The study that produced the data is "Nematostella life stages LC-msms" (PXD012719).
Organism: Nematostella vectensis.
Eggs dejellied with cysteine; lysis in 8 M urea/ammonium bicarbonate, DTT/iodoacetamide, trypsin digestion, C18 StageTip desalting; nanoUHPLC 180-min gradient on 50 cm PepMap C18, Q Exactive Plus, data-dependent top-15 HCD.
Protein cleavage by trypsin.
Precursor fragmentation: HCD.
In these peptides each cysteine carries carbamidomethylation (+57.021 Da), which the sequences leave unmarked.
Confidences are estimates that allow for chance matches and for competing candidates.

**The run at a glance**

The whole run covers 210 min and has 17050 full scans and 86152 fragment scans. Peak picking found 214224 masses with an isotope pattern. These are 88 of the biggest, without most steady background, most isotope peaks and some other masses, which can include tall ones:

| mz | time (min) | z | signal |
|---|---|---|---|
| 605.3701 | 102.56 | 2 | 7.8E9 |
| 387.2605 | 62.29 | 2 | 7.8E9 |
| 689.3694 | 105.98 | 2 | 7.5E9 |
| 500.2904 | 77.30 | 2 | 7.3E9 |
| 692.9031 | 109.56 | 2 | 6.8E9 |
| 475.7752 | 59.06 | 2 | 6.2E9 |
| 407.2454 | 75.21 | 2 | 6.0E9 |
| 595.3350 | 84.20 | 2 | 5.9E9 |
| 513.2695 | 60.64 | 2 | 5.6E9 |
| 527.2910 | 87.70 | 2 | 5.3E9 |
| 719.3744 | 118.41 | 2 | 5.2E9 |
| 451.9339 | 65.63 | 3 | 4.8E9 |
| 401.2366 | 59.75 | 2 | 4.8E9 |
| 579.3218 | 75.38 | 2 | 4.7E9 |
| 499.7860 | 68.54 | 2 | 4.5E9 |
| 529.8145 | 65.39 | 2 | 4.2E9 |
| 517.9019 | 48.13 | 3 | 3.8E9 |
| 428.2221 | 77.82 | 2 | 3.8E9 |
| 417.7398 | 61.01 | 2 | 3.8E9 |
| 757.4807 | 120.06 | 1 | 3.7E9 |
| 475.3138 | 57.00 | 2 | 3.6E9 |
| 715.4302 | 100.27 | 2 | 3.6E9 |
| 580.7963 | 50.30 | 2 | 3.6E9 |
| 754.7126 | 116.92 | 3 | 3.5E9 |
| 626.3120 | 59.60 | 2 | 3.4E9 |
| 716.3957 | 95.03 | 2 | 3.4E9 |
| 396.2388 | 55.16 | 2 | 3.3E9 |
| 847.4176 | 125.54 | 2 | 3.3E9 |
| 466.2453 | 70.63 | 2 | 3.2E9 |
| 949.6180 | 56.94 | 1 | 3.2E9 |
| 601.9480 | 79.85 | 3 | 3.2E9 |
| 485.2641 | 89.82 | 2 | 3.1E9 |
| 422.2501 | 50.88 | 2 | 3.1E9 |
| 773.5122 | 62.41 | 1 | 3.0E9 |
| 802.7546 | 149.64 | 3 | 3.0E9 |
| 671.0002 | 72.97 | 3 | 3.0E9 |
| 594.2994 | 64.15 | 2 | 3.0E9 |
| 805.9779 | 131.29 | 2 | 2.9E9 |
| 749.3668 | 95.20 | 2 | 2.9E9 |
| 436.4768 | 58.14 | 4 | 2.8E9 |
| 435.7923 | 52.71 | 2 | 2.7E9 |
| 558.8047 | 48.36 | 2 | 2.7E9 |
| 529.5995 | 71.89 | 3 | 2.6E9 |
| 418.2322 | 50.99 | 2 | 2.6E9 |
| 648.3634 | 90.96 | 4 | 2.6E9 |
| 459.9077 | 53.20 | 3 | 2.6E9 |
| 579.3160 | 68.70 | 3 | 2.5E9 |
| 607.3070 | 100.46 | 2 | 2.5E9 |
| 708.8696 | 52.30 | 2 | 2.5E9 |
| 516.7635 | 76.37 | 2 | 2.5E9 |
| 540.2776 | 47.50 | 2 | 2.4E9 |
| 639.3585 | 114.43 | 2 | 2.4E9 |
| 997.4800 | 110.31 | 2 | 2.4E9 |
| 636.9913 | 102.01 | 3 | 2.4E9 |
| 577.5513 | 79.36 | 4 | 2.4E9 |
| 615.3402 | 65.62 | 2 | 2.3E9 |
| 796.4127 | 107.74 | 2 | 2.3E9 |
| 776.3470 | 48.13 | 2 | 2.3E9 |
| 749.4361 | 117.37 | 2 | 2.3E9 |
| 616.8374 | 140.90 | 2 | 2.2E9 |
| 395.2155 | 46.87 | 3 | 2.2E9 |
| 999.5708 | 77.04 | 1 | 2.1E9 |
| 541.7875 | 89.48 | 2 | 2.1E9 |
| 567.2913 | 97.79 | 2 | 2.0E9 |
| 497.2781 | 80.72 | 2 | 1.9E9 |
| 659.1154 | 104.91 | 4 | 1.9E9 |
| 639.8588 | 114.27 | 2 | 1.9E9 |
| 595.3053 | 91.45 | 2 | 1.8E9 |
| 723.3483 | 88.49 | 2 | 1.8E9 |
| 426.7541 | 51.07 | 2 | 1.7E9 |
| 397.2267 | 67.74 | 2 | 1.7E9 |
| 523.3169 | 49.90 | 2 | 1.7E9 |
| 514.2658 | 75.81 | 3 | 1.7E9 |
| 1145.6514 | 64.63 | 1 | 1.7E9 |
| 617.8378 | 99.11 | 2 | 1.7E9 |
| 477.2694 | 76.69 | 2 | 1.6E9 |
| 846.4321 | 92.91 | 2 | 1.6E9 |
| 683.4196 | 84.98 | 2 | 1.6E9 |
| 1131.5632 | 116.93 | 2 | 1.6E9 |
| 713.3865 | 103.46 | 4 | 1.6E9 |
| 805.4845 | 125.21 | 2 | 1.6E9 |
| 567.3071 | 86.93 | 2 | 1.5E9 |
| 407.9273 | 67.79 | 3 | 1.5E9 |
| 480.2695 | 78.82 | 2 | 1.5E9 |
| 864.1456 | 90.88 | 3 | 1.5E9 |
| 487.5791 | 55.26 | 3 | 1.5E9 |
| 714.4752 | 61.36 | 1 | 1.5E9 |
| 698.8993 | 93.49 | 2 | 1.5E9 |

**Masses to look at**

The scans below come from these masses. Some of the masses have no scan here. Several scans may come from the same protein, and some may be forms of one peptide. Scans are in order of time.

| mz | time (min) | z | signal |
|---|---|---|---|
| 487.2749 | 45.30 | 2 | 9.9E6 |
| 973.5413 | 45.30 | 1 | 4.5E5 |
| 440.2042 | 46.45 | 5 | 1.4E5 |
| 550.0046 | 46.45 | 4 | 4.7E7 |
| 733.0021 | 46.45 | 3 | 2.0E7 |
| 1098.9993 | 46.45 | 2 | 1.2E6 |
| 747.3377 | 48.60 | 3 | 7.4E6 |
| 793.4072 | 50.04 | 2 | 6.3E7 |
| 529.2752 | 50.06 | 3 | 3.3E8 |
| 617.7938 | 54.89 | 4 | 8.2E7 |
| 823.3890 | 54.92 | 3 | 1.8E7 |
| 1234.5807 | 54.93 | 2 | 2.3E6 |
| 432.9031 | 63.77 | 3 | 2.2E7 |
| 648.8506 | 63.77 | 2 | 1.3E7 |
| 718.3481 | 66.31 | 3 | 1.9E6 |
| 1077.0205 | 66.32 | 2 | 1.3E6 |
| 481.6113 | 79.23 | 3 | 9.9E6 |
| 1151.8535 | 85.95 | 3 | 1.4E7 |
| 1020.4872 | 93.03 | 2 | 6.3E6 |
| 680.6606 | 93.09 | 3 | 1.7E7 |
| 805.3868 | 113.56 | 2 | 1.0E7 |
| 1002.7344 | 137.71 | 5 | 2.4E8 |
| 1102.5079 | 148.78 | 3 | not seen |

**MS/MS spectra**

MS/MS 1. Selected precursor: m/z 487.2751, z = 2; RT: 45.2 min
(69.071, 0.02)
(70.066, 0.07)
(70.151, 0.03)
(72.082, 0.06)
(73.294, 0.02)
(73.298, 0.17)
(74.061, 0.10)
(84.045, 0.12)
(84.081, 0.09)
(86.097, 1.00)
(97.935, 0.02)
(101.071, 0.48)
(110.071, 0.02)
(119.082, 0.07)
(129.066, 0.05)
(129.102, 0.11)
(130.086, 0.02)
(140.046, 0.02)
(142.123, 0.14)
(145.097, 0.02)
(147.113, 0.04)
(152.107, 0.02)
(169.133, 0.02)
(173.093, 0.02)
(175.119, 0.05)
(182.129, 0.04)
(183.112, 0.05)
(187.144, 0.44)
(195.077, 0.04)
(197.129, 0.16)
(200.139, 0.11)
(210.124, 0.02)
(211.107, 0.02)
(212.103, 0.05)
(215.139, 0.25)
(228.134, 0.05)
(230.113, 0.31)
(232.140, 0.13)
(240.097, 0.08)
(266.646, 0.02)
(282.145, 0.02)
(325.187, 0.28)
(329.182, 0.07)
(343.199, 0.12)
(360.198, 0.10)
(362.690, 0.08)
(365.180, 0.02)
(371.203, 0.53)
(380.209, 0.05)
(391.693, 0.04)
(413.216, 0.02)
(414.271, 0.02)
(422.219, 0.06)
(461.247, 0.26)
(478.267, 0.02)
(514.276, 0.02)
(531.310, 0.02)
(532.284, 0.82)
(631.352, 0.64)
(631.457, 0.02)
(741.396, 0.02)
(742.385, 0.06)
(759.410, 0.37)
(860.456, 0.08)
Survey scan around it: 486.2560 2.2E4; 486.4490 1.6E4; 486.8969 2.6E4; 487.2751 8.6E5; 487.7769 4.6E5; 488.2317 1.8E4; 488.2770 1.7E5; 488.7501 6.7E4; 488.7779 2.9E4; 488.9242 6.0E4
Putative peptide: ITQVATQGR
Confidence in the match: 0.99
Peak annotations:
(69.071, 0.02) (unassigned)
(70.066, 0.07) (unassigned)
(70.151, 0.03) (unassigned)
(72.082, 0.06) (imm. V)
(73.294, 0.02) (unassigned)
(73.298, 0.17) (unassigned)
(74.061, 0.10) (imm. T)
(84.045, 0.12) (imm. Q-NH3)
(84.081, 0.09) (unassigned)
(86.097, 1.00) (imm. L/I)
(97.935, 0.02) (unassigned)
(101.071, 0.48) (imm. Q)
(110.071, 0.02) (unassigned)
(119.082, 0.07) (unassigned)
(129.066, 0.05) (unassigned)
(129.102, 0.11) (unassigned)
(130.086, 0.02) (unassigned)
(140.046, 0.02) (unassigned)
(142.123, 0.14) (unassigned)
(145.097, 0.02) (AT-CO internal)
(147.113, 0.04) (unassigned)
(152.107, 0.02) (unassigned)
(169.133, 0.02) (unassigned)
(173.093, 0.02) (AT internal)
(175.119, 0.05) (y1)
(182.129, 0.04) (unassigned)
(183.112, 0.05) (unassigned)
(187.144, 0.44) (a2)
(195.077, 0.04) (unassigned)
(197.129, 0.16) (b2-H2O)
(200.139, 0.11) (QV-CO internal)
(210.124, 0.02) (unassigned)
(211.107, 0.02) (unassigned)
(212.103, 0.05) (TQ-H2O internal)
(215.139, 0.25) (b2)
(228.134, 0.05) (QV internal)
(230.113, 0.31) (TQ internal)
(232.140, 0.13) (y2)
(240.097, 0.08) (unassigned)
(266.646, 0.02) (y5++)
(282.145, 0.02) (unassigned)
(325.187, 0.28) (b3-H2O)
(329.182, 0.07) (TQV internal)
(343.199, 0.12) (b3)
(360.198, 0.10) (y3)
(362.690, 0.08) (unassigned)
(365.180, 0.02) (unassigned)
(371.203, 0.53) (y7-H2O++)
(380.209, 0.05) (y7++)
(391.693, 0.04) (unassigned)
(413.216, 0.02) (unassigned)
(414.271, 0.02) (unassigned)
(422.219, 0.06) (y8-NH3++)
(461.247, 0.26) (y4)
(478.267, 0.02) (parent-H2O++)
(514.276, 0.02) (y5-H2O)
(531.310, 0.02) (unassigned)
(532.284, 0.82) (y5)
(631.352, 0.64) (y6)
(631.457, 0.02) (unassigned)
(741.396, 0.02) (y7-H2O)
(742.385, 0.06) (y7-NH3)
(759.410, 0.37) (y7)
(860.456, 0.08) (y8)

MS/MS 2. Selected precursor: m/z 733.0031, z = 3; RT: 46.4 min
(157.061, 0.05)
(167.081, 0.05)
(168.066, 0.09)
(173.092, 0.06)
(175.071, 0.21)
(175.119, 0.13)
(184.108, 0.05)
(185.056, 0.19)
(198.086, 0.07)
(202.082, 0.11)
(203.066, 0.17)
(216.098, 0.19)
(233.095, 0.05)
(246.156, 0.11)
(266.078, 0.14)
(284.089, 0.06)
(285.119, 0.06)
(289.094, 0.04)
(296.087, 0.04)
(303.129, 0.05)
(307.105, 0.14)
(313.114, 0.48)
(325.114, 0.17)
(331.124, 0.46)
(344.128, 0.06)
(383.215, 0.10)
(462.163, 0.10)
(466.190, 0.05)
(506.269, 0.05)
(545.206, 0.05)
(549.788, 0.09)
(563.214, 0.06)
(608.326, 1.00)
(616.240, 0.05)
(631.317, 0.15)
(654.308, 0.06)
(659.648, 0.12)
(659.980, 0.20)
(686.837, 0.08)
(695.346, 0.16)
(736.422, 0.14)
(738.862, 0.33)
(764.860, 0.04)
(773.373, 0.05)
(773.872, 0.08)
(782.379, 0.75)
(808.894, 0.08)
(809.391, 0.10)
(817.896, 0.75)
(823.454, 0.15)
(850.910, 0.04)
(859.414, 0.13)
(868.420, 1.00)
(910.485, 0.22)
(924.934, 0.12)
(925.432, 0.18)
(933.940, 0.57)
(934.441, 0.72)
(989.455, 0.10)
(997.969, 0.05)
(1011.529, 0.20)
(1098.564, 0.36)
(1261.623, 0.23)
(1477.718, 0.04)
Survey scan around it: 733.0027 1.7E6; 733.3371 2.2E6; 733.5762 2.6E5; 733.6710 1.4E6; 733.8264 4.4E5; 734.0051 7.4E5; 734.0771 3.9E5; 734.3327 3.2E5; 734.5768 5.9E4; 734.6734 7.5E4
Putative peptide: DSQMTASSQYSTSSKPQHAR
Confidence in the match: 0.99
Peak annotations:
(157.061, 0.05) (unassigned)
(167.081, 0.05) (unassigned)
(168.066, 0.09) (unassigned)
(173.092, 0.06) (TA internal)
(175.071, 0.21) (a2)
(175.119, 0.13) (y1)
(184.108, 0.05) (unassigned)
(185.056, 0.19) (b2-H2O)
(198.086, 0.07) (SQ-H2O internal)
(202.082, 0.11) (unassigned)
(203.066, 0.17) (b2)
(216.098, 0.19) (SQ internal)
(233.095, 0.05) (MT internal)
(246.156, 0.11) (y2)
(266.078, 0.14) (unassigned)
(284.089, 0.06) (unassigned)
(285.119, 0.06) (unassigned)
(289.094, 0.04) (unassigned)
(296.087, 0.04) (unassigned)
(303.129, 0.05) (a3)
(307.105, 0.14) (unassigned)
(313.114, 0.48) (b3-H2O)
(325.114, 0.17) (unassigned)
(331.124, 0.46) (b3)
(344.128, 0.06) (unassigned)
(383.215, 0.10) (y3)
(462.163, 0.10) (b4)
(466.190, 0.05) (SSQY internal)
(506.269, 0.05) (y9++)
(545.206, 0.05) (b5-H2O)
(549.788, 0.09) (y10++)
(563.214, 0.06) (b5)
(608.326, 1.00) (y5)
(616.240, 0.05) (b6-H2O)
(631.317, 0.15) (y11++)
(654.308, 0.06) (unassigned)
(659.648, 0.12) (unassigned)
(659.980, 0.20) (unassigned)
(686.837, 0.08) (y12-NH3++)
(695.346, 0.16) (y12++)
(736.422, 0.14) (y6)
(738.862, 0.33) (y13++)
(764.860, 0.04) (unassigned)
(773.373, 0.05) (y14-H2O++)
(773.872, 0.08) (y14-NH3++)
(782.379, 0.75) (y14++)
(808.894, 0.08) (y15-H2O++)
(809.391, 0.10) (y15-H2O++ isotope)
(817.896, 0.75) (y15++)
(823.454, 0.15) (y7)
(850.910, 0.04) (unassigned)
(859.414, 0.13) (y16-H2O++)
(868.420, 1.00) (y16++)
(910.485, 0.22) (y8)
(924.934, 0.12) (y17-H2O++)
(925.432, 0.18) (y17-NH3++)
(933.940, 0.57) (y17++)
(934.441, 0.72) (y17++ isotope)
(989.455, 0.10) (y18-NH3++)
(997.969, 0.05) (y18++)
(1011.529, 0.20) (y9)
(1098.564, 0.36) (y10)
(1261.623, 0.23) (y11)
(1477.718, 0.04) (unassigned)

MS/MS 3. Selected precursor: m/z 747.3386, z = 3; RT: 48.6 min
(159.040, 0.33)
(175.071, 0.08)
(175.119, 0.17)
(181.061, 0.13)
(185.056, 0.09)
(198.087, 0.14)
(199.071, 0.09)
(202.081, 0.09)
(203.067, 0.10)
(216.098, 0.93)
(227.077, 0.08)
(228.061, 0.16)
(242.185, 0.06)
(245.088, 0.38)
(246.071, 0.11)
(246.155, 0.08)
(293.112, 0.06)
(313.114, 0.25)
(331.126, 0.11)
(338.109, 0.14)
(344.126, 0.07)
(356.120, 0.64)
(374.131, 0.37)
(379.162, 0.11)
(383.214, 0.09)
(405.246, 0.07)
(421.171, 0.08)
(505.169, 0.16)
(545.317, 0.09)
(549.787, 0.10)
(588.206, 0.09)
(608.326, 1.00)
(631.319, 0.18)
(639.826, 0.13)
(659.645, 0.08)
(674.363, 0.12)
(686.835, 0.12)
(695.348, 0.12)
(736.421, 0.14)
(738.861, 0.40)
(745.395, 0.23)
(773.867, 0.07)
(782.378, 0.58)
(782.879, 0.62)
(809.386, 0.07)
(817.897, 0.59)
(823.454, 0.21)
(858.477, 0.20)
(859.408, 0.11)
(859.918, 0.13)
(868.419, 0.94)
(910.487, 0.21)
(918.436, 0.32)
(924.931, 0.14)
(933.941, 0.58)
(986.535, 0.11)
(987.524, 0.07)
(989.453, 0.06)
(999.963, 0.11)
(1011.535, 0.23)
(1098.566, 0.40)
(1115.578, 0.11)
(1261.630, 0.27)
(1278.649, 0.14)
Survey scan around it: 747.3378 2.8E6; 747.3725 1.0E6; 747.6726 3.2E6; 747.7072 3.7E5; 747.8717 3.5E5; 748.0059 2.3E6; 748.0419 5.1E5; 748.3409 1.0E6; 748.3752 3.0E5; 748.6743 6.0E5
Compared with scan 2, the neutral mass is about 43.01 Da heavier. The peaks in common include scan 2's y11, y11++, y12++, y13++, y14++, y15++, y16++ and y17++. Moved by the same mass: that scan's b2 to 246.071, b3 to 374.131, b4 to 505.169.
Putative peptide: [+43.0058]-DSQMTASSQYSTSSKPQHAR
Confidence in the match: 0.90
Peak annotations:
(159.040, 0.33) (b1)
(175.071, 0.08) (SS internal)
(175.119, 0.17) (y1)
(181.061, 0.13) (unassigned)
(185.056, 0.09) (unassigned)
(198.087, 0.14) (SQ-H2O internal)
(199.071, 0.09) (unassigned)
(202.081, 0.09) (unassigned)
(203.067, 0.10) (unassigned)
(216.098, 0.93) (SQ internal)
(227.077, 0.08) (unassigned)
(228.061, 0.16) (b2-H2O)
(242.185, 0.06) (unassigned)
(245.088, 0.38) (unassigned)
(246.071, 0.11) (b2)
(246.155, 0.08) (y2)
(293.112, 0.06) (unassigned)
(313.114, 0.25) (unassigned)
(331.126, 0.11) (unassigned)
(338.109, 0.14) (unassigned)
(344.126, 0.07) (unassigned)
(356.120, 0.64) (b3-H2O)
(374.131, 0.37) (b3)
(379.162, 0.11) (SQY internal)
(383.214, 0.09) (y3)
(405.246, 0.07) (unassigned)
(421.171, 0.08) (unassigned)
(505.169, 0.16) (b4)
(545.317, 0.09) (unassigned)
(549.787, 0.10) (y10++)
(588.206, 0.09) (b5-H2O)
(608.326, 1.00) (y5)
(631.319, 0.18) (y11++)
(639.826, 0.13) (unassigned)
(659.645, 0.08) (unassigned)
(674.363, 0.12) (unassigned)
(686.835, 0.12) (y12-NH3++)
(695.348, 0.12) (y12++)
(736.421, 0.14) (y6)
(738.861, 0.40) (y13++)
(745.395, 0.23) (unassigned)
(773.867, 0.07) (y14-NH3++)
(782.378, 0.58) (y14++)
(782.879, 0.62) (y14++ isotope)
(809.386, 0.07) (y15-NH3++)
(817.897, 0.59) (y15++)
(823.454, 0.21) (y7)
(858.477, 0.20) (unassigned)
(859.408, 0.11) (y16-H2O++)
(859.918, 0.13) (unassigned)
(868.419, 0.94) (y16++)
(910.487, 0.21) (y8)
(918.436, 0.32) (unassigned)
(924.931, 0.14) (y17-H2O++)
(933.941, 0.58) (y17++)
(986.535, 0.11) (unassigned)
(987.524, 0.07) (unassigned)
(989.453, 0.06) (y18-NH3++)
(999.963, 0.11) (unassigned)
(1011.535, 0.23) (y9)
(1098.566, 0.40) (y10)
(1115.578, 0.11) (unassigned)
(1261.630, 0.27) (y11)
(1278.649, 0.14) (unassigned)

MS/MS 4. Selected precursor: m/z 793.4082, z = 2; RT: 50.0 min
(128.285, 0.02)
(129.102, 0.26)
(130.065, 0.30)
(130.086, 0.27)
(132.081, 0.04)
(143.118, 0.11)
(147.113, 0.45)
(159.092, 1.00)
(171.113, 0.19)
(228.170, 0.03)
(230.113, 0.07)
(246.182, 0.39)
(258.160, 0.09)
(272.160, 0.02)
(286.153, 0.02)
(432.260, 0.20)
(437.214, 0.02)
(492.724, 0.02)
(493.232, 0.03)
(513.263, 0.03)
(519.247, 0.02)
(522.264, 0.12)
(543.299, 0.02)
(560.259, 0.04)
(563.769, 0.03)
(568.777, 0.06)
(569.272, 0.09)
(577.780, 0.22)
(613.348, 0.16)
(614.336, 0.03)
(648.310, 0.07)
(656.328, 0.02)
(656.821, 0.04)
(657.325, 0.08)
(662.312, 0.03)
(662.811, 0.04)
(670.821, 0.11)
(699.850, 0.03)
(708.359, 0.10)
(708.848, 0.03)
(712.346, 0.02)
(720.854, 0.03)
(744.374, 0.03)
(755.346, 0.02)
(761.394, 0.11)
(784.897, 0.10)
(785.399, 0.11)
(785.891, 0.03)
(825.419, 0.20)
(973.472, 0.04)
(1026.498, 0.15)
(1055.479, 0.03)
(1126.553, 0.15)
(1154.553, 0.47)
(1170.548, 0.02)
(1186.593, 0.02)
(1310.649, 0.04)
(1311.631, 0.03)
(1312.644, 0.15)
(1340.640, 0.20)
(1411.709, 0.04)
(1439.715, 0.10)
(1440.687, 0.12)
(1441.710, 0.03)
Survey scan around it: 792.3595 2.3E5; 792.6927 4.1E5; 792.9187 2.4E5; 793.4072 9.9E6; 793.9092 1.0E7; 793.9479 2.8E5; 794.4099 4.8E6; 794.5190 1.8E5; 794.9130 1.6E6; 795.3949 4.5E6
Putative peptide: VATQGRPDSNQWVK
Confidence in the match: 0.99
Peak annotations:
(128.285, 0.02) (unassigned)
(129.102, 0.26) (y1-H2O)
(130.065, 0.30) (unassigned)
(130.086, 0.27) (y1-NH3)
(132.081, 0.04) (unassigned)
(143.118, 0.11) (a2)
(147.113, 0.45) (y1)
(159.092, 1.00) (imm. W)
(171.113, 0.19) (b2)
(228.170, 0.03) (y2-H2O)
(230.113, 0.07) (TQ internal)
(246.182, 0.39) (y2)
(258.160, 0.09) (WV-CO internal)
(272.160, 0.02) (b3)
(286.153, 0.02) (WV internal)
(432.260, 0.20) (y3)
(437.214, 0.02) (unassigned)
(492.724, 0.02) (unassigned)
(493.232, 0.03) (unassigned)
(513.263, 0.03) (unassigned)
(519.247, 0.02) (unassigned)
(522.264, 0.12) (unassigned)
(543.299, 0.02) (unassigned)
(560.259, 0.04) (unassigned)
(563.769, 0.03) (unassigned)
(568.777, 0.06) (b11-H2O++)
(569.272, 0.09) (b11-NH3++)
(577.780, 0.22) (b11++)
(613.348, 0.16) (b6)
(614.336, 0.03) (unassigned)
(648.310, 0.07) (unassigned)
(656.328, 0.02) (unassigned)
(656.821, 0.04) (unassigned)
(657.325, 0.08) (unassigned)
(662.312, 0.03) (b12-NH3++)
(662.811, 0.04) (b12-NH3++ isotope)
(670.821, 0.11) (b12++)
(699.850, 0.03) (unassigned)
(708.359, 0.10) (y12++)
(708.848, 0.03) (unassigned)
(712.346, 0.02) (unassigned)
(720.854, 0.03) (unassigned)
(744.374, 0.03) (y6-NH3)
(755.346, 0.02) (unassigned)
(761.394, 0.11) (y6)
(784.897, 0.10) (parent-NH3++)
(785.399, 0.11) (parent-NH3++ isotope)
(785.891, 0.03) (unassigned)
(825.419, 0.20) (b8)
(973.472, 0.04) (y8)
(1026.498, 0.15) (b10)
(1055.479, 0.03) (unassigned)
(1126.553, 0.15) (a11)
(1154.553, 0.47) (b11)
(1170.548, 0.02) (unassigned)
(1186.593, 0.02) (y10)
(1310.649, 0.04) (unassigned)
(1311.631, 0.03) (unassigned)
(1312.644, 0.15) (a12)
(1340.640, 0.20) (b12)
(1411.709, 0.04) (a13)
(1439.715, 0.10) (b13)
(1440.687, 0.12) (unassigned)
(1441.710, 0.03) (unassigned)

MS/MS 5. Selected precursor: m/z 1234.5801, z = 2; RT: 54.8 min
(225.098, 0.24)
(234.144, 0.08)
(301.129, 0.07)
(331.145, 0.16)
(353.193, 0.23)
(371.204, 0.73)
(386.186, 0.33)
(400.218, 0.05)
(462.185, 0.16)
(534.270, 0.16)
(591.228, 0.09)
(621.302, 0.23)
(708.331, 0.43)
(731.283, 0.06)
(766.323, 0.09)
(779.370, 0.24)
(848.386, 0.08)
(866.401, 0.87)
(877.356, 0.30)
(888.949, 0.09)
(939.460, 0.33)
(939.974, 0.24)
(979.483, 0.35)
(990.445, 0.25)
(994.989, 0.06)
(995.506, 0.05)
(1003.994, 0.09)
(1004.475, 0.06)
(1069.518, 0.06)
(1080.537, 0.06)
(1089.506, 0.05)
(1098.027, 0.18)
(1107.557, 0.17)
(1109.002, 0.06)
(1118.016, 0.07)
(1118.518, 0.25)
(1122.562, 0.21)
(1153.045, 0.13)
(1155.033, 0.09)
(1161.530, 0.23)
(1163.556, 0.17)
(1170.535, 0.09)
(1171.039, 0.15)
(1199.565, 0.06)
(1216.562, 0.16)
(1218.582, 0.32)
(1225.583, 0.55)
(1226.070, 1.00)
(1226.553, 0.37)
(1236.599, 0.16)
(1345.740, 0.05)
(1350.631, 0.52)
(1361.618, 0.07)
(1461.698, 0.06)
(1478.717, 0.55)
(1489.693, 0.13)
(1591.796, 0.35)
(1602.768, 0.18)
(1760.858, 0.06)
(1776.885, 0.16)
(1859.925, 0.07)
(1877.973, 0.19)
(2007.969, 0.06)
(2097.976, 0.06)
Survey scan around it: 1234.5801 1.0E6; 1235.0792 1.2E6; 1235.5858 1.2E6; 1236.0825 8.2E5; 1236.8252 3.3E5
Putative peptide: AAMGMETGQIKDQQISASSYHSK
Confidence in the match: 0.99
Peak annotations:
(225.098, 0.24) (HS internal)
(234.144, 0.08) (y2)
(301.129, 0.07) (YH internal)
(331.145, 0.16) (b4)
(353.193, 0.23) (y3-H2O)
(371.204, 0.73) (y3)
(386.186, 0.33) (unassigned)
(400.218, 0.05) (TGQI internal)
(462.185, 0.16) (b5)
(534.270, 0.16) (y4)
(591.228, 0.09) (b6)
(621.302, 0.23) (y5)
(708.331, 0.43) (y6)
(731.283, 0.06) (b8-H2O)
(766.323, 0.09) (unassigned)
(779.370, 0.24) (y7)
(848.386, 0.08) (y8-H2O)
(866.401, 0.87) (y8)
(877.356, 0.30) (b9)
(888.949, 0.09) (y16++)
(939.460, 0.33) (y17++)
(939.974, 0.24) (unassigned)
(979.483, 0.35) (y9)
(990.445, 0.25) (b10)
(994.989, 0.06) (y18-H2O++)
(995.506, 0.05) (unassigned)
(1003.994, 0.09) (y18++)
(1004.475, 0.06) (unassigned)
(1069.518, 0.06) (y19++)
(1080.537, 0.06) (unassigned)
(1089.506, 0.05) (y20-NH3++)
(1098.027, 0.18) (y20++)
(1107.557, 0.17) (y10)
(1109.002, 0.06) (b21-H2O++)
(1118.016, 0.07) (b21++)
(1118.518, 0.25) (b11)
(1122.562, 0.21) (unassigned)
(1153.045, 0.13) (unassigned)
(1155.033, 0.09) (y21-NH3++)
(1161.530, 0.23) (b22++)
(1163.556, 0.17) (y21++)
(1170.535, 0.09) (unassigned)
(1171.039, 0.15) (unassigned)
(1199.565, 0.06) (unassigned)
(1216.562, 0.16) (unassigned)
(1218.582, 0.32) (y11-NH3)
(1225.583, 0.55) (parent-H2O++)
(1226.070, 1.00) (parent-NH3++)
(1226.553, 0.37) (unassigned)
(1236.599, 0.16) (unassigned)
(1345.740, 0.05) (unassigned)
(1350.631, 0.52) (y12)
(1361.618, 0.07) (b13)
(1461.698, 0.06) (y13-NH3)
(1478.717, 0.55) (y13)
(1489.693, 0.13) (b14)
(1591.796, 0.35) (y14)
(1602.768, 0.18) (b15)
(1760.858, 0.06) (b17)
(1776.885, 0.16) (y16)
(1859.925, 0.07) (y17-H2O)
(1877.973, 0.19) (unassigned)
(2007.969, 0.06) (unassigned)
(2097.976, 0.06) (b20)

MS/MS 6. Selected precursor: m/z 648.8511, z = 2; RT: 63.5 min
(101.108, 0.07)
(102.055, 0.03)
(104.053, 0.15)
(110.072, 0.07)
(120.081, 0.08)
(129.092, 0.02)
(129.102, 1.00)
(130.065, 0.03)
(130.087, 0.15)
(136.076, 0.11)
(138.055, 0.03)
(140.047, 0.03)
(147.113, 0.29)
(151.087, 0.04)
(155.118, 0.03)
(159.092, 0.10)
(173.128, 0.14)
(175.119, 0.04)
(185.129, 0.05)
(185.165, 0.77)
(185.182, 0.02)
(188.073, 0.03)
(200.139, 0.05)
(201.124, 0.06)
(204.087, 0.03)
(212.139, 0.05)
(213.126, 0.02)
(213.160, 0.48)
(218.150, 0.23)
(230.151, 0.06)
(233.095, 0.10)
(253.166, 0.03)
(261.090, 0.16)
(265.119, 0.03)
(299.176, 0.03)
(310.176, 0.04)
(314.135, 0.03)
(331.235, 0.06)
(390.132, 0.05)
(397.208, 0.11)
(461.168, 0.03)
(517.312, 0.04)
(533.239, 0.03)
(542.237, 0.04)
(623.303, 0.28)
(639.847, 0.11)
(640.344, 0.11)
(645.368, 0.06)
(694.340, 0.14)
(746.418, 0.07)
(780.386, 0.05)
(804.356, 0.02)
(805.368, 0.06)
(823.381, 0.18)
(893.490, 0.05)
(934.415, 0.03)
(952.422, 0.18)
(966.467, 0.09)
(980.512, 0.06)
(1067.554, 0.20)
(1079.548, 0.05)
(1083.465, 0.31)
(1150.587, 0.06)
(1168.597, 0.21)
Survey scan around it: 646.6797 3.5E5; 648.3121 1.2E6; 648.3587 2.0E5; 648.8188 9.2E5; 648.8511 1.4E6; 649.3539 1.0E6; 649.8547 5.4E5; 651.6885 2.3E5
Putative peptide: KTSSFTGAWLAK
Confidence in the match: 0.99
Peak annotations:
(101.108, 0.07) (a1)
(102.055, 0.03) (unassigned)
(104.053, 0.15) (unassigned)
(110.072, 0.07) (unassigned)
(120.081, 0.08) (imm. F)
(129.092, 0.02) (unassigned)
(129.102, 1.00) (y1-H2O)
(130.065, 0.03) (unassigned)
(130.087, 0.15) (y1-NH3)
(136.076, 0.11) (unassigned)
(138.055, 0.03) (unassigned)
(140.047, 0.03) (unassigned)
(147.113, 0.29) (y1)
(151.087, 0.04) (unassigned)
(155.118, 0.03) (unassigned)
(159.092, 0.10) (imm. W)
(173.128, 0.14) (unassigned)
(175.119, 0.04) (unassigned)
(185.129, 0.05) (unassigned)
(185.165, 0.77) (unassigned)
(185.182, 0.02) (unassigned)
(188.073, 0.03) (unassigned)
(200.139, 0.05) (y2-H2O)
(201.124, 0.06) (y2-NH3)
(204.087, 0.03) (unassigned)
(212.139, 0.05) (b2-H2O)
(213.126, 0.02) (unassigned)
(213.160, 0.48) (unassigned)
(218.150, 0.23) (y2)
(230.151, 0.06) (b2)
(233.095, 0.10) (unassigned)
(253.166, 0.03) (unassigned)
(261.090, 0.16) (unassigned)
(265.119, 0.03) (unassigned)
(299.176, 0.03) (unassigned)
(310.176, 0.04) (unassigned)
(314.135, 0.03) (unassigned)
(331.235, 0.06) (y3)
(390.132, 0.05) (unassigned)
(397.208, 0.11) (unassigned)
(461.168, 0.03) (unassigned)
(517.312, 0.04) (y4)
(533.239, 0.03) (unassigned)
(542.237, 0.04) (unassigned)
(623.303, 0.28) (unassigned)
(639.847, 0.11) (parent-H2O++)
(640.344, 0.11) (parent-H2O++ isotope)
(645.368, 0.06) (y6)
(694.340, 0.14) (unassigned)
(746.418, 0.07) (y7)
(780.386, 0.05) (b8)
(804.356, 0.02) (unassigned)
(805.368, 0.06) (unassigned)
(823.381, 0.18) (unassigned)
(893.490, 0.05) (y8)
(934.415, 0.03) (unassigned)
(952.422, 0.18) (unassigned)
(966.467, 0.09) (b9)
(980.512, 0.06) (y9)
(1067.554, 0.20) (y10)
(1079.548, 0.05) (b10)
(1083.465, 0.31) (unassigned)
(1150.587, 0.06) (b11)
(1168.597, 0.21) (y11)

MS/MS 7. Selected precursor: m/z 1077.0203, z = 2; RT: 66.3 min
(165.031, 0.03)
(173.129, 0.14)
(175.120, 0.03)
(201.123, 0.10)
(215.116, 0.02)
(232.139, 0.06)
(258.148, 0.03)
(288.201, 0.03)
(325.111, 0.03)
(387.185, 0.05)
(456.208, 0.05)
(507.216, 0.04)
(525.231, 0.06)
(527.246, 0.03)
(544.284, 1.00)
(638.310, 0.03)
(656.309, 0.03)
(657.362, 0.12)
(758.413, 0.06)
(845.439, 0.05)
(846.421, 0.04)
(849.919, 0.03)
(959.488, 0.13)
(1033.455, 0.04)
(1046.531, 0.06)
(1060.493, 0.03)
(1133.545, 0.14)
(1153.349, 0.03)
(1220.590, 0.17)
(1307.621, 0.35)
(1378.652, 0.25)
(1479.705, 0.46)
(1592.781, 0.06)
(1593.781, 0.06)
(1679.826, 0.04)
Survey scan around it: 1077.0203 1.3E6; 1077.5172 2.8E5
Putative peptide: SIADSSITASSSSGGSTLPSQGR
Confidence in the match: 0.99
Peak annotations:
(165.031, 0.03) (unassigned)
(173.129, 0.14) (a2)
(175.120, 0.03) (y1)
(201.123, 0.10) (b2)
(215.116, 0.02) (y2-NH3)
(232.139, 0.06) (y2)
(258.148, 0.03) (unassigned)
(288.201, 0.03) (unassigned)
(325.111, 0.03) (unassigned)
(387.185, 0.05) (b4)
(456.208, 0.05) (b5-H2O)
(507.216, 0.04) (unassigned)
(525.231, 0.06) (unassigned)
(527.246, 0.03) (unassigned)
(544.284, 1.00) (y5)
(638.310, 0.03) (unassigned)
(656.309, 0.03) (unassigned)
(657.362, 0.12) (y6)
(758.413, 0.06) (y7)
(845.439, 0.05) (y8)
(846.421, 0.04) (b9)
(849.919, 0.03) (unassigned)
(959.488, 0.13) (y10)
(1033.455, 0.04) (unassigned)
(1046.531, 0.06) (y11)
(1060.493, 0.03) (unassigned)
(1133.545, 0.14) (y12)
(1153.349, 0.03) (unassigned)
(1220.590, 0.17) (y13)
(1307.621, 0.35) (y14)
(1378.652, 0.25) (y15)
(1479.705, 0.46) (y16)
(1592.781, 0.06) (y17)
(1593.781, 0.06) (y17 isotope)
(1679.826, 0.04) (y18)

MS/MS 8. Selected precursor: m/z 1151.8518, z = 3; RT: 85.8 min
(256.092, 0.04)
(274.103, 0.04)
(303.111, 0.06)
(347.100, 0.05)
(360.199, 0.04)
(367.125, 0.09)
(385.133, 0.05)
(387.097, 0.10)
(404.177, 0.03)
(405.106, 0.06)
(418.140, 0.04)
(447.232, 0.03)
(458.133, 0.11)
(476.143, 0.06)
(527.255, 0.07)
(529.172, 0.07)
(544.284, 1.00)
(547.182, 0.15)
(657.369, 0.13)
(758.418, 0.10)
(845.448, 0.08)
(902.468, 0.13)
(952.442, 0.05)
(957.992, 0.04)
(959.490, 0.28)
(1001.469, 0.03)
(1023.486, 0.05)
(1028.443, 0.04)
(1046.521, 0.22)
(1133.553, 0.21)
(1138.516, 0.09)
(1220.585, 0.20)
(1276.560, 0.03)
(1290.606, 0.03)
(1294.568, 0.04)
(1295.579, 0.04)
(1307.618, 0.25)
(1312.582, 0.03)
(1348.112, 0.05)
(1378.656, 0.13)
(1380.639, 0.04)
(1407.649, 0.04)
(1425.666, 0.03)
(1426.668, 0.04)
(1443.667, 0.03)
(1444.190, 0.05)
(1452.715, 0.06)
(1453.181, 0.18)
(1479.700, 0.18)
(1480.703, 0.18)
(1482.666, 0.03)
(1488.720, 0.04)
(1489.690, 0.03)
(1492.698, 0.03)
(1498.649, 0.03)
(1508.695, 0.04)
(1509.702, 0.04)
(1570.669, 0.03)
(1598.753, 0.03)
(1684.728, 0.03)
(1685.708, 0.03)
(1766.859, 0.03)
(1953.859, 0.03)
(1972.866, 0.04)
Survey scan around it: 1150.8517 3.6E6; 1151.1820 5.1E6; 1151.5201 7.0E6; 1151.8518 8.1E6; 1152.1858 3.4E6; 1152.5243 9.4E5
Putative peptide: EDCAAPLGMTDHSIADSSITASSSSGGSTLPSQGR isolated at M+3
Confidence in the match: 0.99
Peak annotations:
(256.092, 0.04) (ADS-H2O internal)
(274.103, 0.04) (ADS internal)
(303.111, 0.06) (CAA internal)
(347.100, 0.05) (DCA internal)
(360.199, 0.04) (y3)
(367.125, 0.09) (unassigned)
(385.133, 0.05) (unassigned)
(387.097, 0.10) (b3-H2O)
(404.177, 0.03) (unassigned)
(405.106, 0.06) (b3)
(418.140, 0.04) (DCAA internal)
(447.232, 0.03) (y4)
(458.133, 0.11) (b4-H2O)
(476.143, 0.06) (b4)
(527.255, 0.07) (y5-NH3)
(529.172, 0.07) (b5-H2O)
(544.284, 1.00) (y5)
(547.182, 0.15) (b5)
(657.369, 0.13) (y6)
(758.418, 0.10) (y7)
(845.448, 0.08) (y8)
(902.468, 0.13) (y9)
(952.442, 0.05) (unassigned)
(957.992, 0.04) (unassigned)
(959.490, 0.28) (y10)
(1001.469, 0.03) (unassigned)
(1023.486, 0.05) (unassigned)
(1028.443, 0.04) (unassigned)
(1046.521, 0.22) (y11)
(1133.553, 0.21) (y12)
(1138.516, 0.09) (unassigned)
(1220.585, 0.20) (y13)
(1276.560, 0.03) (unassigned)
(1290.606, 0.03) (unassigned)
(1294.568, 0.04) (unassigned)
(1295.579, 0.04) (unassigned)
(1307.618, 0.25) (y14)
(1312.582, 0.03) (unassigned)
(1348.112, 0.05) (unassigned)
(1378.656, 0.13) (y15)
(1380.639, 0.04) (unassigned)
(1407.649, 0.04) (unassigned)
(1425.666, 0.03) (unassigned)
(1426.668, 0.04) (unassigned)
(1443.667, 0.03) (unassigned)
(1444.190, 0.05) (unassigned)
(1452.715, 0.06) (unassigned)
(1453.181, 0.18) (unassigned)
(1479.700, 0.18) (y16)
(1480.703, 0.18) (y16 isotope)
(1482.666, 0.03) (unassigned)
(1488.720, 0.04) (unassigned)
(1489.690, 0.03) (unassigned)
(1492.698, 0.03) (unassigned)
(1498.649, 0.03) (unassigned)
(1508.695, 0.04) (unassigned)
(1509.702, 0.04) (unassigned)
(1570.669, 0.03) (unassigned)
(1598.753, 0.03) (unassigned)
(1684.728, 0.03) (unassigned)
(1685.708, 0.03) (unassigned)
(1766.859, 0.03) (y19)
(1953.859, 0.03) (unassigned)
(1972.866, 0.04) (unassigned)

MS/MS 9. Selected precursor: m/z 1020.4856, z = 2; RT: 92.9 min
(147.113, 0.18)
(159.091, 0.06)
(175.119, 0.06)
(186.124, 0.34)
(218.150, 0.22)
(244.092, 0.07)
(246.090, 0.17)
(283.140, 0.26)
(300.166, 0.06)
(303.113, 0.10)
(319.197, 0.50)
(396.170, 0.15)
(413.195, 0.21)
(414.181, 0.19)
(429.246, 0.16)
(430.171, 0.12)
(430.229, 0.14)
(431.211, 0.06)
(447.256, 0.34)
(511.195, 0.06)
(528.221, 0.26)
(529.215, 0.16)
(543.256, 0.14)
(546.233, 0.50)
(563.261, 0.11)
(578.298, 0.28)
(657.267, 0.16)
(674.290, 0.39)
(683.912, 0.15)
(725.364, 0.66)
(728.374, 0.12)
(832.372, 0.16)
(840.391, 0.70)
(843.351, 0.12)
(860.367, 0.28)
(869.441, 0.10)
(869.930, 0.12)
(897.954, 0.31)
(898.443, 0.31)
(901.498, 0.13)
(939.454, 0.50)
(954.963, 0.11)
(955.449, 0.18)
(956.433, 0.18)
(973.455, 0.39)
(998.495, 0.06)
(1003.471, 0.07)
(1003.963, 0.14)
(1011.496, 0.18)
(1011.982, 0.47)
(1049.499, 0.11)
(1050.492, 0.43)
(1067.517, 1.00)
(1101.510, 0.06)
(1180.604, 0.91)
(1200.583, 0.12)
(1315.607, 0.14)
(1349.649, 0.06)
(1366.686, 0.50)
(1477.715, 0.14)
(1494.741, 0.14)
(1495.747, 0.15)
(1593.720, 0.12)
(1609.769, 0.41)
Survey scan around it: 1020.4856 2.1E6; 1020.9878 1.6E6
Putative peptide: MNGKDQWIQVDFMQTAK
Confidence in the match: 0.99
Peak annotations:
(147.113, 0.18) (y1)
(159.091, 0.06) (imm. W)
(175.119, 0.06) (unassigned)
(186.124, 0.34) (GK internal)
(218.150, 0.22) (y2)
(244.092, 0.07) (DQ internal)
(246.090, 0.17) (b2)
(283.140, 0.26) (unassigned)
(300.166, 0.06) (NGK internal)
(303.113, 0.10) (b3)
(319.197, 0.50) (y3)
(396.170, 0.15) (unassigned)
(413.195, 0.21) (b4-H2O)
(414.181, 0.19) (b4-NH3)
(429.246, 0.16) (y4-H2O)
(430.171, 0.12) (DQW internal)
(430.229, 0.14) (y4-NH3)
(431.211, 0.06) (b4)
(447.256, 0.34) (y4)
(511.195, 0.06) (unassigned)
(528.221, 0.26) (b5-H2O)
(529.215, 0.16) (unassigned)
(543.256, 0.14) (DQWI internal)
(546.233, 0.50) (b5)
(563.261, 0.11) (unassigned)
(578.298, 0.28) (y5)
(657.267, 0.16) (b6-NH3)
(674.290, 0.39) (b6)
(683.912, 0.15) (unassigned)
(725.364, 0.66) (y6)
(728.374, 0.12) (unassigned)
(832.372, 0.16) (a7)
(840.391, 0.70) (y7)
(843.351, 0.12) (b7-NH3)
(860.367, 0.28) (b7)
(869.441, 0.10) (y14++)
(869.930, 0.12) (unassigned)
(897.954, 0.31) (y15++)
(898.443, 0.31) (unassigned)
(901.498, 0.13) (unassigned)
(939.454, 0.50) (y8)
(954.963, 0.11) (y16++)
(955.449, 0.18) (b8-H2O)
(956.433, 0.18) (b8-NH3)
(973.455, 0.39) (b8)
(998.495, 0.06) (unassigned)
(1003.471, 0.07) (unassigned)
(1003.963, 0.14) (unassigned)
(1011.496, 0.18) (unassigned)
(1011.982, 0.47) (parent-NH3++)
(1049.499, 0.11) (y9-H2O)
(1050.492, 0.43) (y9-NH3)
(1067.517, 1.00) (y9)
(1101.510, 0.06) (b9)
(1180.604, 0.91) (y10)
(1200.583, 0.12) (b10)
(1315.607, 0.14) (b11)
(1349.649, 0.06) (y11-NH3)
(1366.686, 0.50) (y11)
(1477.715, 0.14) (y12-NH3)
(1494.741, 0.14) (y12)
(1495.747, 0.15) (y12 isotope)
(1593.720, 0.12) (b13)
(1609.769, 0.41) (y13)

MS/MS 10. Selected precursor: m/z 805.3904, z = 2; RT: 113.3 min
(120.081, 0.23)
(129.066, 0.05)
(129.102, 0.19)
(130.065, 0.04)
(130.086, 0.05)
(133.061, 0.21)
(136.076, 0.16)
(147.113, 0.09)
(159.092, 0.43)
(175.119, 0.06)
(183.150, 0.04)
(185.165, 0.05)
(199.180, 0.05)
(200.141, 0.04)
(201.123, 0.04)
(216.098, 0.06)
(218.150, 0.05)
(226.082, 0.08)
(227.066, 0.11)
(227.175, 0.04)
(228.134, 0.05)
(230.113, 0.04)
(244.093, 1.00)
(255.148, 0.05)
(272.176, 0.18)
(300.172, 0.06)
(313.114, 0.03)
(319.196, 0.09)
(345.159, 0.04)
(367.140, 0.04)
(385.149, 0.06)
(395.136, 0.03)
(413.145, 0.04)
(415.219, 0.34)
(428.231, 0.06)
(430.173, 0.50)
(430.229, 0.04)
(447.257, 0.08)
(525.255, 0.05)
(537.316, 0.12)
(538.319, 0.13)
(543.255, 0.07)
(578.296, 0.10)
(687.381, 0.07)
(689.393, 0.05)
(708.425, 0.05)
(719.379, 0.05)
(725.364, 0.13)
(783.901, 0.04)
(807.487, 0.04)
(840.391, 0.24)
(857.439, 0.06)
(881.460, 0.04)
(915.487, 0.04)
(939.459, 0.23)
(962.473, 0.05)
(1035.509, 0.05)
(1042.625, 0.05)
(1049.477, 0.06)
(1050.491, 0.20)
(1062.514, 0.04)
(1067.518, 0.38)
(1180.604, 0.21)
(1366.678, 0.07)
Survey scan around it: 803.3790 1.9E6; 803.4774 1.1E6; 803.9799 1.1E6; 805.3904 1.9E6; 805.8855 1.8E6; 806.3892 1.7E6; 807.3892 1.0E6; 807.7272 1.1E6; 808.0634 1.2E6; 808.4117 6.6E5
Compared with scan 9, this peptide measures about 430.19 Da lighter. Recurring here: that scan's y4, y5, y6, y7, y8, y9, y10 and y11. Moved by the same mass: scan 9's b6 to 244.093 (b2 here), b7 to 430.173 (b3 here), b8 to 543.255 (b4 here).
Putative peptide: DQWIQVDFMQTAK
Confidence in the match: 0.99
Peak annotations:
(120.081, 0.23) (imm. F)
(129.066, 0.05) (unassigned)
(129.102, 0.19) (y1-H2O)
(130.065, 0.04) (unassigned)
(130.086, 0.05) (y1-NH3)
(133.061, 0.21) (unassigned)
(136.076, 0.16) (unassigned)
(147.113, 0.09) (y1)
(159.092, 0.43) (imm. W)
(175.119, 0.06) (unassigned)
(183.150, 0.04) (unassigned)
(185.165, 0.05) (unassigned)
(199.180, 0.05) (unassigned)
(200.141, 0.04) (y2-H2O)
(201.123, 0.04) (y2-NH3)
(216.098, 0.06) (a2)
(218.150, 0.05) (y2)
(226.082, 0.08) (b2-H2O)
(227.066, 0.11) (b2-NH3)
(227.175, 0.04) (unassigned)
(228.134, 0.05) (QV internal)
(230.113, 0.04) (QT internal)
(244.093, 1.00) (b2)
(255.148, 0.05) (unassigned)
(272.176, 0.18) (WI-CO internal)
(300.172, 0.06) (WI internal)
(313.114, 0.03) (unassigned)
(319.196, 0.09) (y3)
(345.159, 0.04) (unassigned)
(367.140, 0.04) (unassigned)
(385.149, 0.06) (unassigned)
(395.136, 0.03) (unassigned)
(413.145, 0.04) (b3-NH3)
(415.219, 0.34) (unassigned)
(428.231, 0.06) (QWI internal)
(430.173, 0.50) (b3)
(430.229, 0.04) (y4-NH3)
(447.257, 0.08) (y4)
(525.255, 0.05) (unassigned)
(537.316, 0.12) (unassigned)
(538.319, 0.13) (unassigned)
(543.255, 0.07) (b4)
(578.296, 0.10) (y5)
(687.381, 0.07) (unassigned)
(689.393, 0.05) (unassigned)
(708.425, 0.05) (unassigned)
(719.379, 0.05) (unassigned)
(725.364, 0.13) (y6)
(783.901, 0.04) (unassigned)
(807.487, 0.04) (unassigned)
(840.391, 0.24) (y7)
(857.439, 0.06) (unassigned)
(881.460, 0.04) (unassigned)
(915.487, 0.04) (unassigned)
(939.459, 0.23) (y8)
(962.473, 0.05) (unassigned)
(1035.509, 0.05) (unassigned)
(1042.625, 0.05) (unassigned)
(1049.477, 0.06) (unassigned)
(1050.491, 0.20) (y9-NH3)
(1062.514, 0.04) (unassigned)
(1067.518, 0.38) (y9)
(1180.604, 0.21) (y10)
(1366.678, 0.07) (y11)

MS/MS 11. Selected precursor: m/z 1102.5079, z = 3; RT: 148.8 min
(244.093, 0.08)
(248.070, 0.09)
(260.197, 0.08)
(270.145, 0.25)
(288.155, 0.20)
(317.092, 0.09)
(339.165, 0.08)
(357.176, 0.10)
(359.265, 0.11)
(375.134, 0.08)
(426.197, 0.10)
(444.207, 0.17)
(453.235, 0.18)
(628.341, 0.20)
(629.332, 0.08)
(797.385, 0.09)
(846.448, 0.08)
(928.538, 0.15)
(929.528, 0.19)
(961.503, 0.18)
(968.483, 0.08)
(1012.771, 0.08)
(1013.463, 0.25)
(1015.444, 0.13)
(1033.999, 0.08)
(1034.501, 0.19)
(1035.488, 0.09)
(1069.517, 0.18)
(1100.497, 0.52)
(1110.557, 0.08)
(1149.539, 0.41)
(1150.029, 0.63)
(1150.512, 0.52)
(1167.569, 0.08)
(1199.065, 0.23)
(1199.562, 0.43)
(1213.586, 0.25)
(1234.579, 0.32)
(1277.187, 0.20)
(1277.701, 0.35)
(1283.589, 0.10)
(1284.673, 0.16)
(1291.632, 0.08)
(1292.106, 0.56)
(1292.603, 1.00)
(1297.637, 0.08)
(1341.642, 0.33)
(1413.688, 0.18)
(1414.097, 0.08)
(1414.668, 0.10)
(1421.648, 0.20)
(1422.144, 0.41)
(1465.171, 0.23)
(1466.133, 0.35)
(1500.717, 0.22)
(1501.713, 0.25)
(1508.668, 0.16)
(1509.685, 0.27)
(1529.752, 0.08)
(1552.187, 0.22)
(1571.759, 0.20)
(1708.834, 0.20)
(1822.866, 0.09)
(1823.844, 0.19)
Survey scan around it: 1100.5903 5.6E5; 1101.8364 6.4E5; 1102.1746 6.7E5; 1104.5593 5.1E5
Putative peptide: SLSSSCVDAVCAMLNHASSLLSSEYCDVLK isolated at M+2
Confidence in the match: 0.99
Peak annotations:
(244.093, 0.08) (unassigned)
(248.070, 0.09) (SC internal)
(260.197, 0.08) (y2)
(270.145, 0.25) (b3-H2O)
(288.155, 0.20) (b3)
(317.092, 0.09) (unassigned)
(339.165, 0.08) (unassigned)
(357.176, 0.10) (b4-H2O)
(359.265, 0.11) (y3)
(375.134, 0.08) (CVD internal)
(426.197, 0.10) (unassigned)
(444.207, 0.17) (b5-H2O)
(453.235, 0.18) (unassigned)
(628.341, 0.20) (unassigned)
(629.332, 0.08) (unassigned)
(797.385, 0.09) (y6)
(846.448, 0.08) (unassigned)
(928.538, 0.15) (unassigned)
(929.528, 0.19) (unassigned)
(961.503, 0.18) (unassigned)
(968.483, 0.08) (y17++)
(1012.771, 0.08) (unassigned)
(1013.463, 0.25) (y8)
(1015.444, 0.13) (unassigned)
(1033.999, 0.08) (y18++)
(1034.501, 0.19) (y18++ isotope)
(1035.488, 0.09) (unassigned)
(1069.517, 0.18) (y19++)
(1100.497, 0.52) (y9)
(1110.557, 0.08) (unassigned)
(1149.539, 0.41) (y20++)
(1150.029, 0.63) (unassigned)
(1150.512, 0.52) (unassigned)
(1167.569, 0.08) (unassigned)
(1199.065, 0.23) (y21++)
(1199.562, 0.43) (y21++ isotope)
(1213.586, 0.25) (y10)
(1234.579, 0.32) (y22++)
(1277.187, 0.20) (unassigned)
(1277.701, 0.35) (unassigned)
(1283.589, 0.10) (y23-NH3++)
(1284.673, 0.16) (unassigned)
(1291.632, 0.08) (unassigned)
(1292.106, 0.56) (y23++)
(1292.603, 1.00) (y23++ isotope)
(1297.637, 0.08) (unassigned)
(1341.642, 0.33) (y24++)
(1413.688, 0.18) (y12)
(1414.097, 0.08) (unassigned)
(1414.668, 0.10) (unassigned)
(1421.648, 0.20) (y25++)
(1422.144, 0.41) (y25++ isotope)
(1465.171, 0.23) (y26++)
(1466.133, 0.35) (unassigned)
(1500.717, 0.22) (y13)
(1501.713, 0.25) (y13 isotope)
(1508.668, 0.16) (y27++)
(1509.685, 0.27) (unassigned)
(1529.752, 0.08) (unassigned)
(1552.187, 0.22) (y28++)
(1571.759, 0.20) (y14)
(1708.834, 0.20) (y15)
(1822.866, 0.09) (y16)
(1823.844, 0.19) (unassigned)

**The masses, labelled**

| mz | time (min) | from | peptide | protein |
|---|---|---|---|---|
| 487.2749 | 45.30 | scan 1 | ITQVATQGR | Uncharacterized protein (A7SV43) |
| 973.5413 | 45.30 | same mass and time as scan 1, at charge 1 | ITQVATQGR | Uncharacterized protein (A7SV43) |
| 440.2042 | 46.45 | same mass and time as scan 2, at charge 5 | DSQMTASSQYSTSSKPQHAR | a variant or close relative of Uncharacterized protein (A7SV43) |
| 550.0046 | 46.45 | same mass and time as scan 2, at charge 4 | DSQMTASSQYSTSSKPQHAR | a variant or close relative of Uncharacterized protein (A7SV43) |
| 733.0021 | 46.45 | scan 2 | DSQMTASSQYSTSSKPQHAR | a variant or close relative of Uncharacterized protein (A7SV43) |
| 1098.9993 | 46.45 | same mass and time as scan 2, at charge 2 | DSQMTASSQYSTSSKPQHAR | a variant or close relative of Uncharacterized protein (A7SV43) |
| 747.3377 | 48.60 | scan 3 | [+43.0058]-DSQMTASSQYSTSSKPQHAR | a variant or close relative of Uncharacterized protein (A7SV43) |
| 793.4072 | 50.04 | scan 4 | VATQGRPDSNQWVK | Uncharacterized protein (A7SV43) |
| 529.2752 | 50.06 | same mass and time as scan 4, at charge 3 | VATQGRPDSNQWVK | Uncharacterized protein (A7SV43) |
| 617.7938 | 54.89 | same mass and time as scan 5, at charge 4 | AAMGMETGQIKDQQISASSYHSK | Uncharacterized protein (A7SV43) |
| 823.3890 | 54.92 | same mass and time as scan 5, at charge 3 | AAMGMETGQIKDQQISASSYHSK | Uncharacterized protein (A7SV43) |
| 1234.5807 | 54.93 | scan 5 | AAMGMETGQIKDQQISASSYHSK | Uncharacterized protein (A7SV43) |
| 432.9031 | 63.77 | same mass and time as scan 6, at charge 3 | KTSSFTGAWLAK | Uncharacterized protein (A7SV43) |
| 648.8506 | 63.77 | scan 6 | KTSSFTGAWLAK | Uncharacterized protein (A7SV43) |
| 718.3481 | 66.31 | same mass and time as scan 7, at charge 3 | SIADSSITASSSSGGSTLPSQGR | Uncharacterized protein (A7SV43) |
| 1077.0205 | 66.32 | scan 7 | SIADSSITASSSSGGSTLPSQGR | Uncharacterized protein (A7SV43) |
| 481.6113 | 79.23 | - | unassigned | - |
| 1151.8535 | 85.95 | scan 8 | EDCAAPLGMTDHSIADSSITASSSSGGSTLPSQGR isolated at M+3 | Uncharacterized protein (A7SV43) |
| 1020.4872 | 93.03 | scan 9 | MNGKDQWIQVDFMQTAK | Uncharacterized protein (A7SV43) |
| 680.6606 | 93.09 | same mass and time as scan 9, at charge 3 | MNGKDQWIQVDFMQTAK | Uncharacterized protein (A7SV43) |
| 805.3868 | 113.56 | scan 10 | DQWIQVDFMQTAK | Uncharacterized protein (A7SV43) |
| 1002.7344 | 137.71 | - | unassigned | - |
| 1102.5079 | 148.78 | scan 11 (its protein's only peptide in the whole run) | SLSSSCVDAVCAMLNHASSLLSSEYCDVLK isolated at M+2 | Conserved oligomeric Golgi complex subunit 4 (A7RPW3) (rests on one peptide) |

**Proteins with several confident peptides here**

- Scans 1, 2, 3, 4, 5, 6, 7, 8, 9 and 10: 9 peptides of Uncharacterized protein (NEMVEDRAFT_v1g247592, A7SV43) or of its close relatives.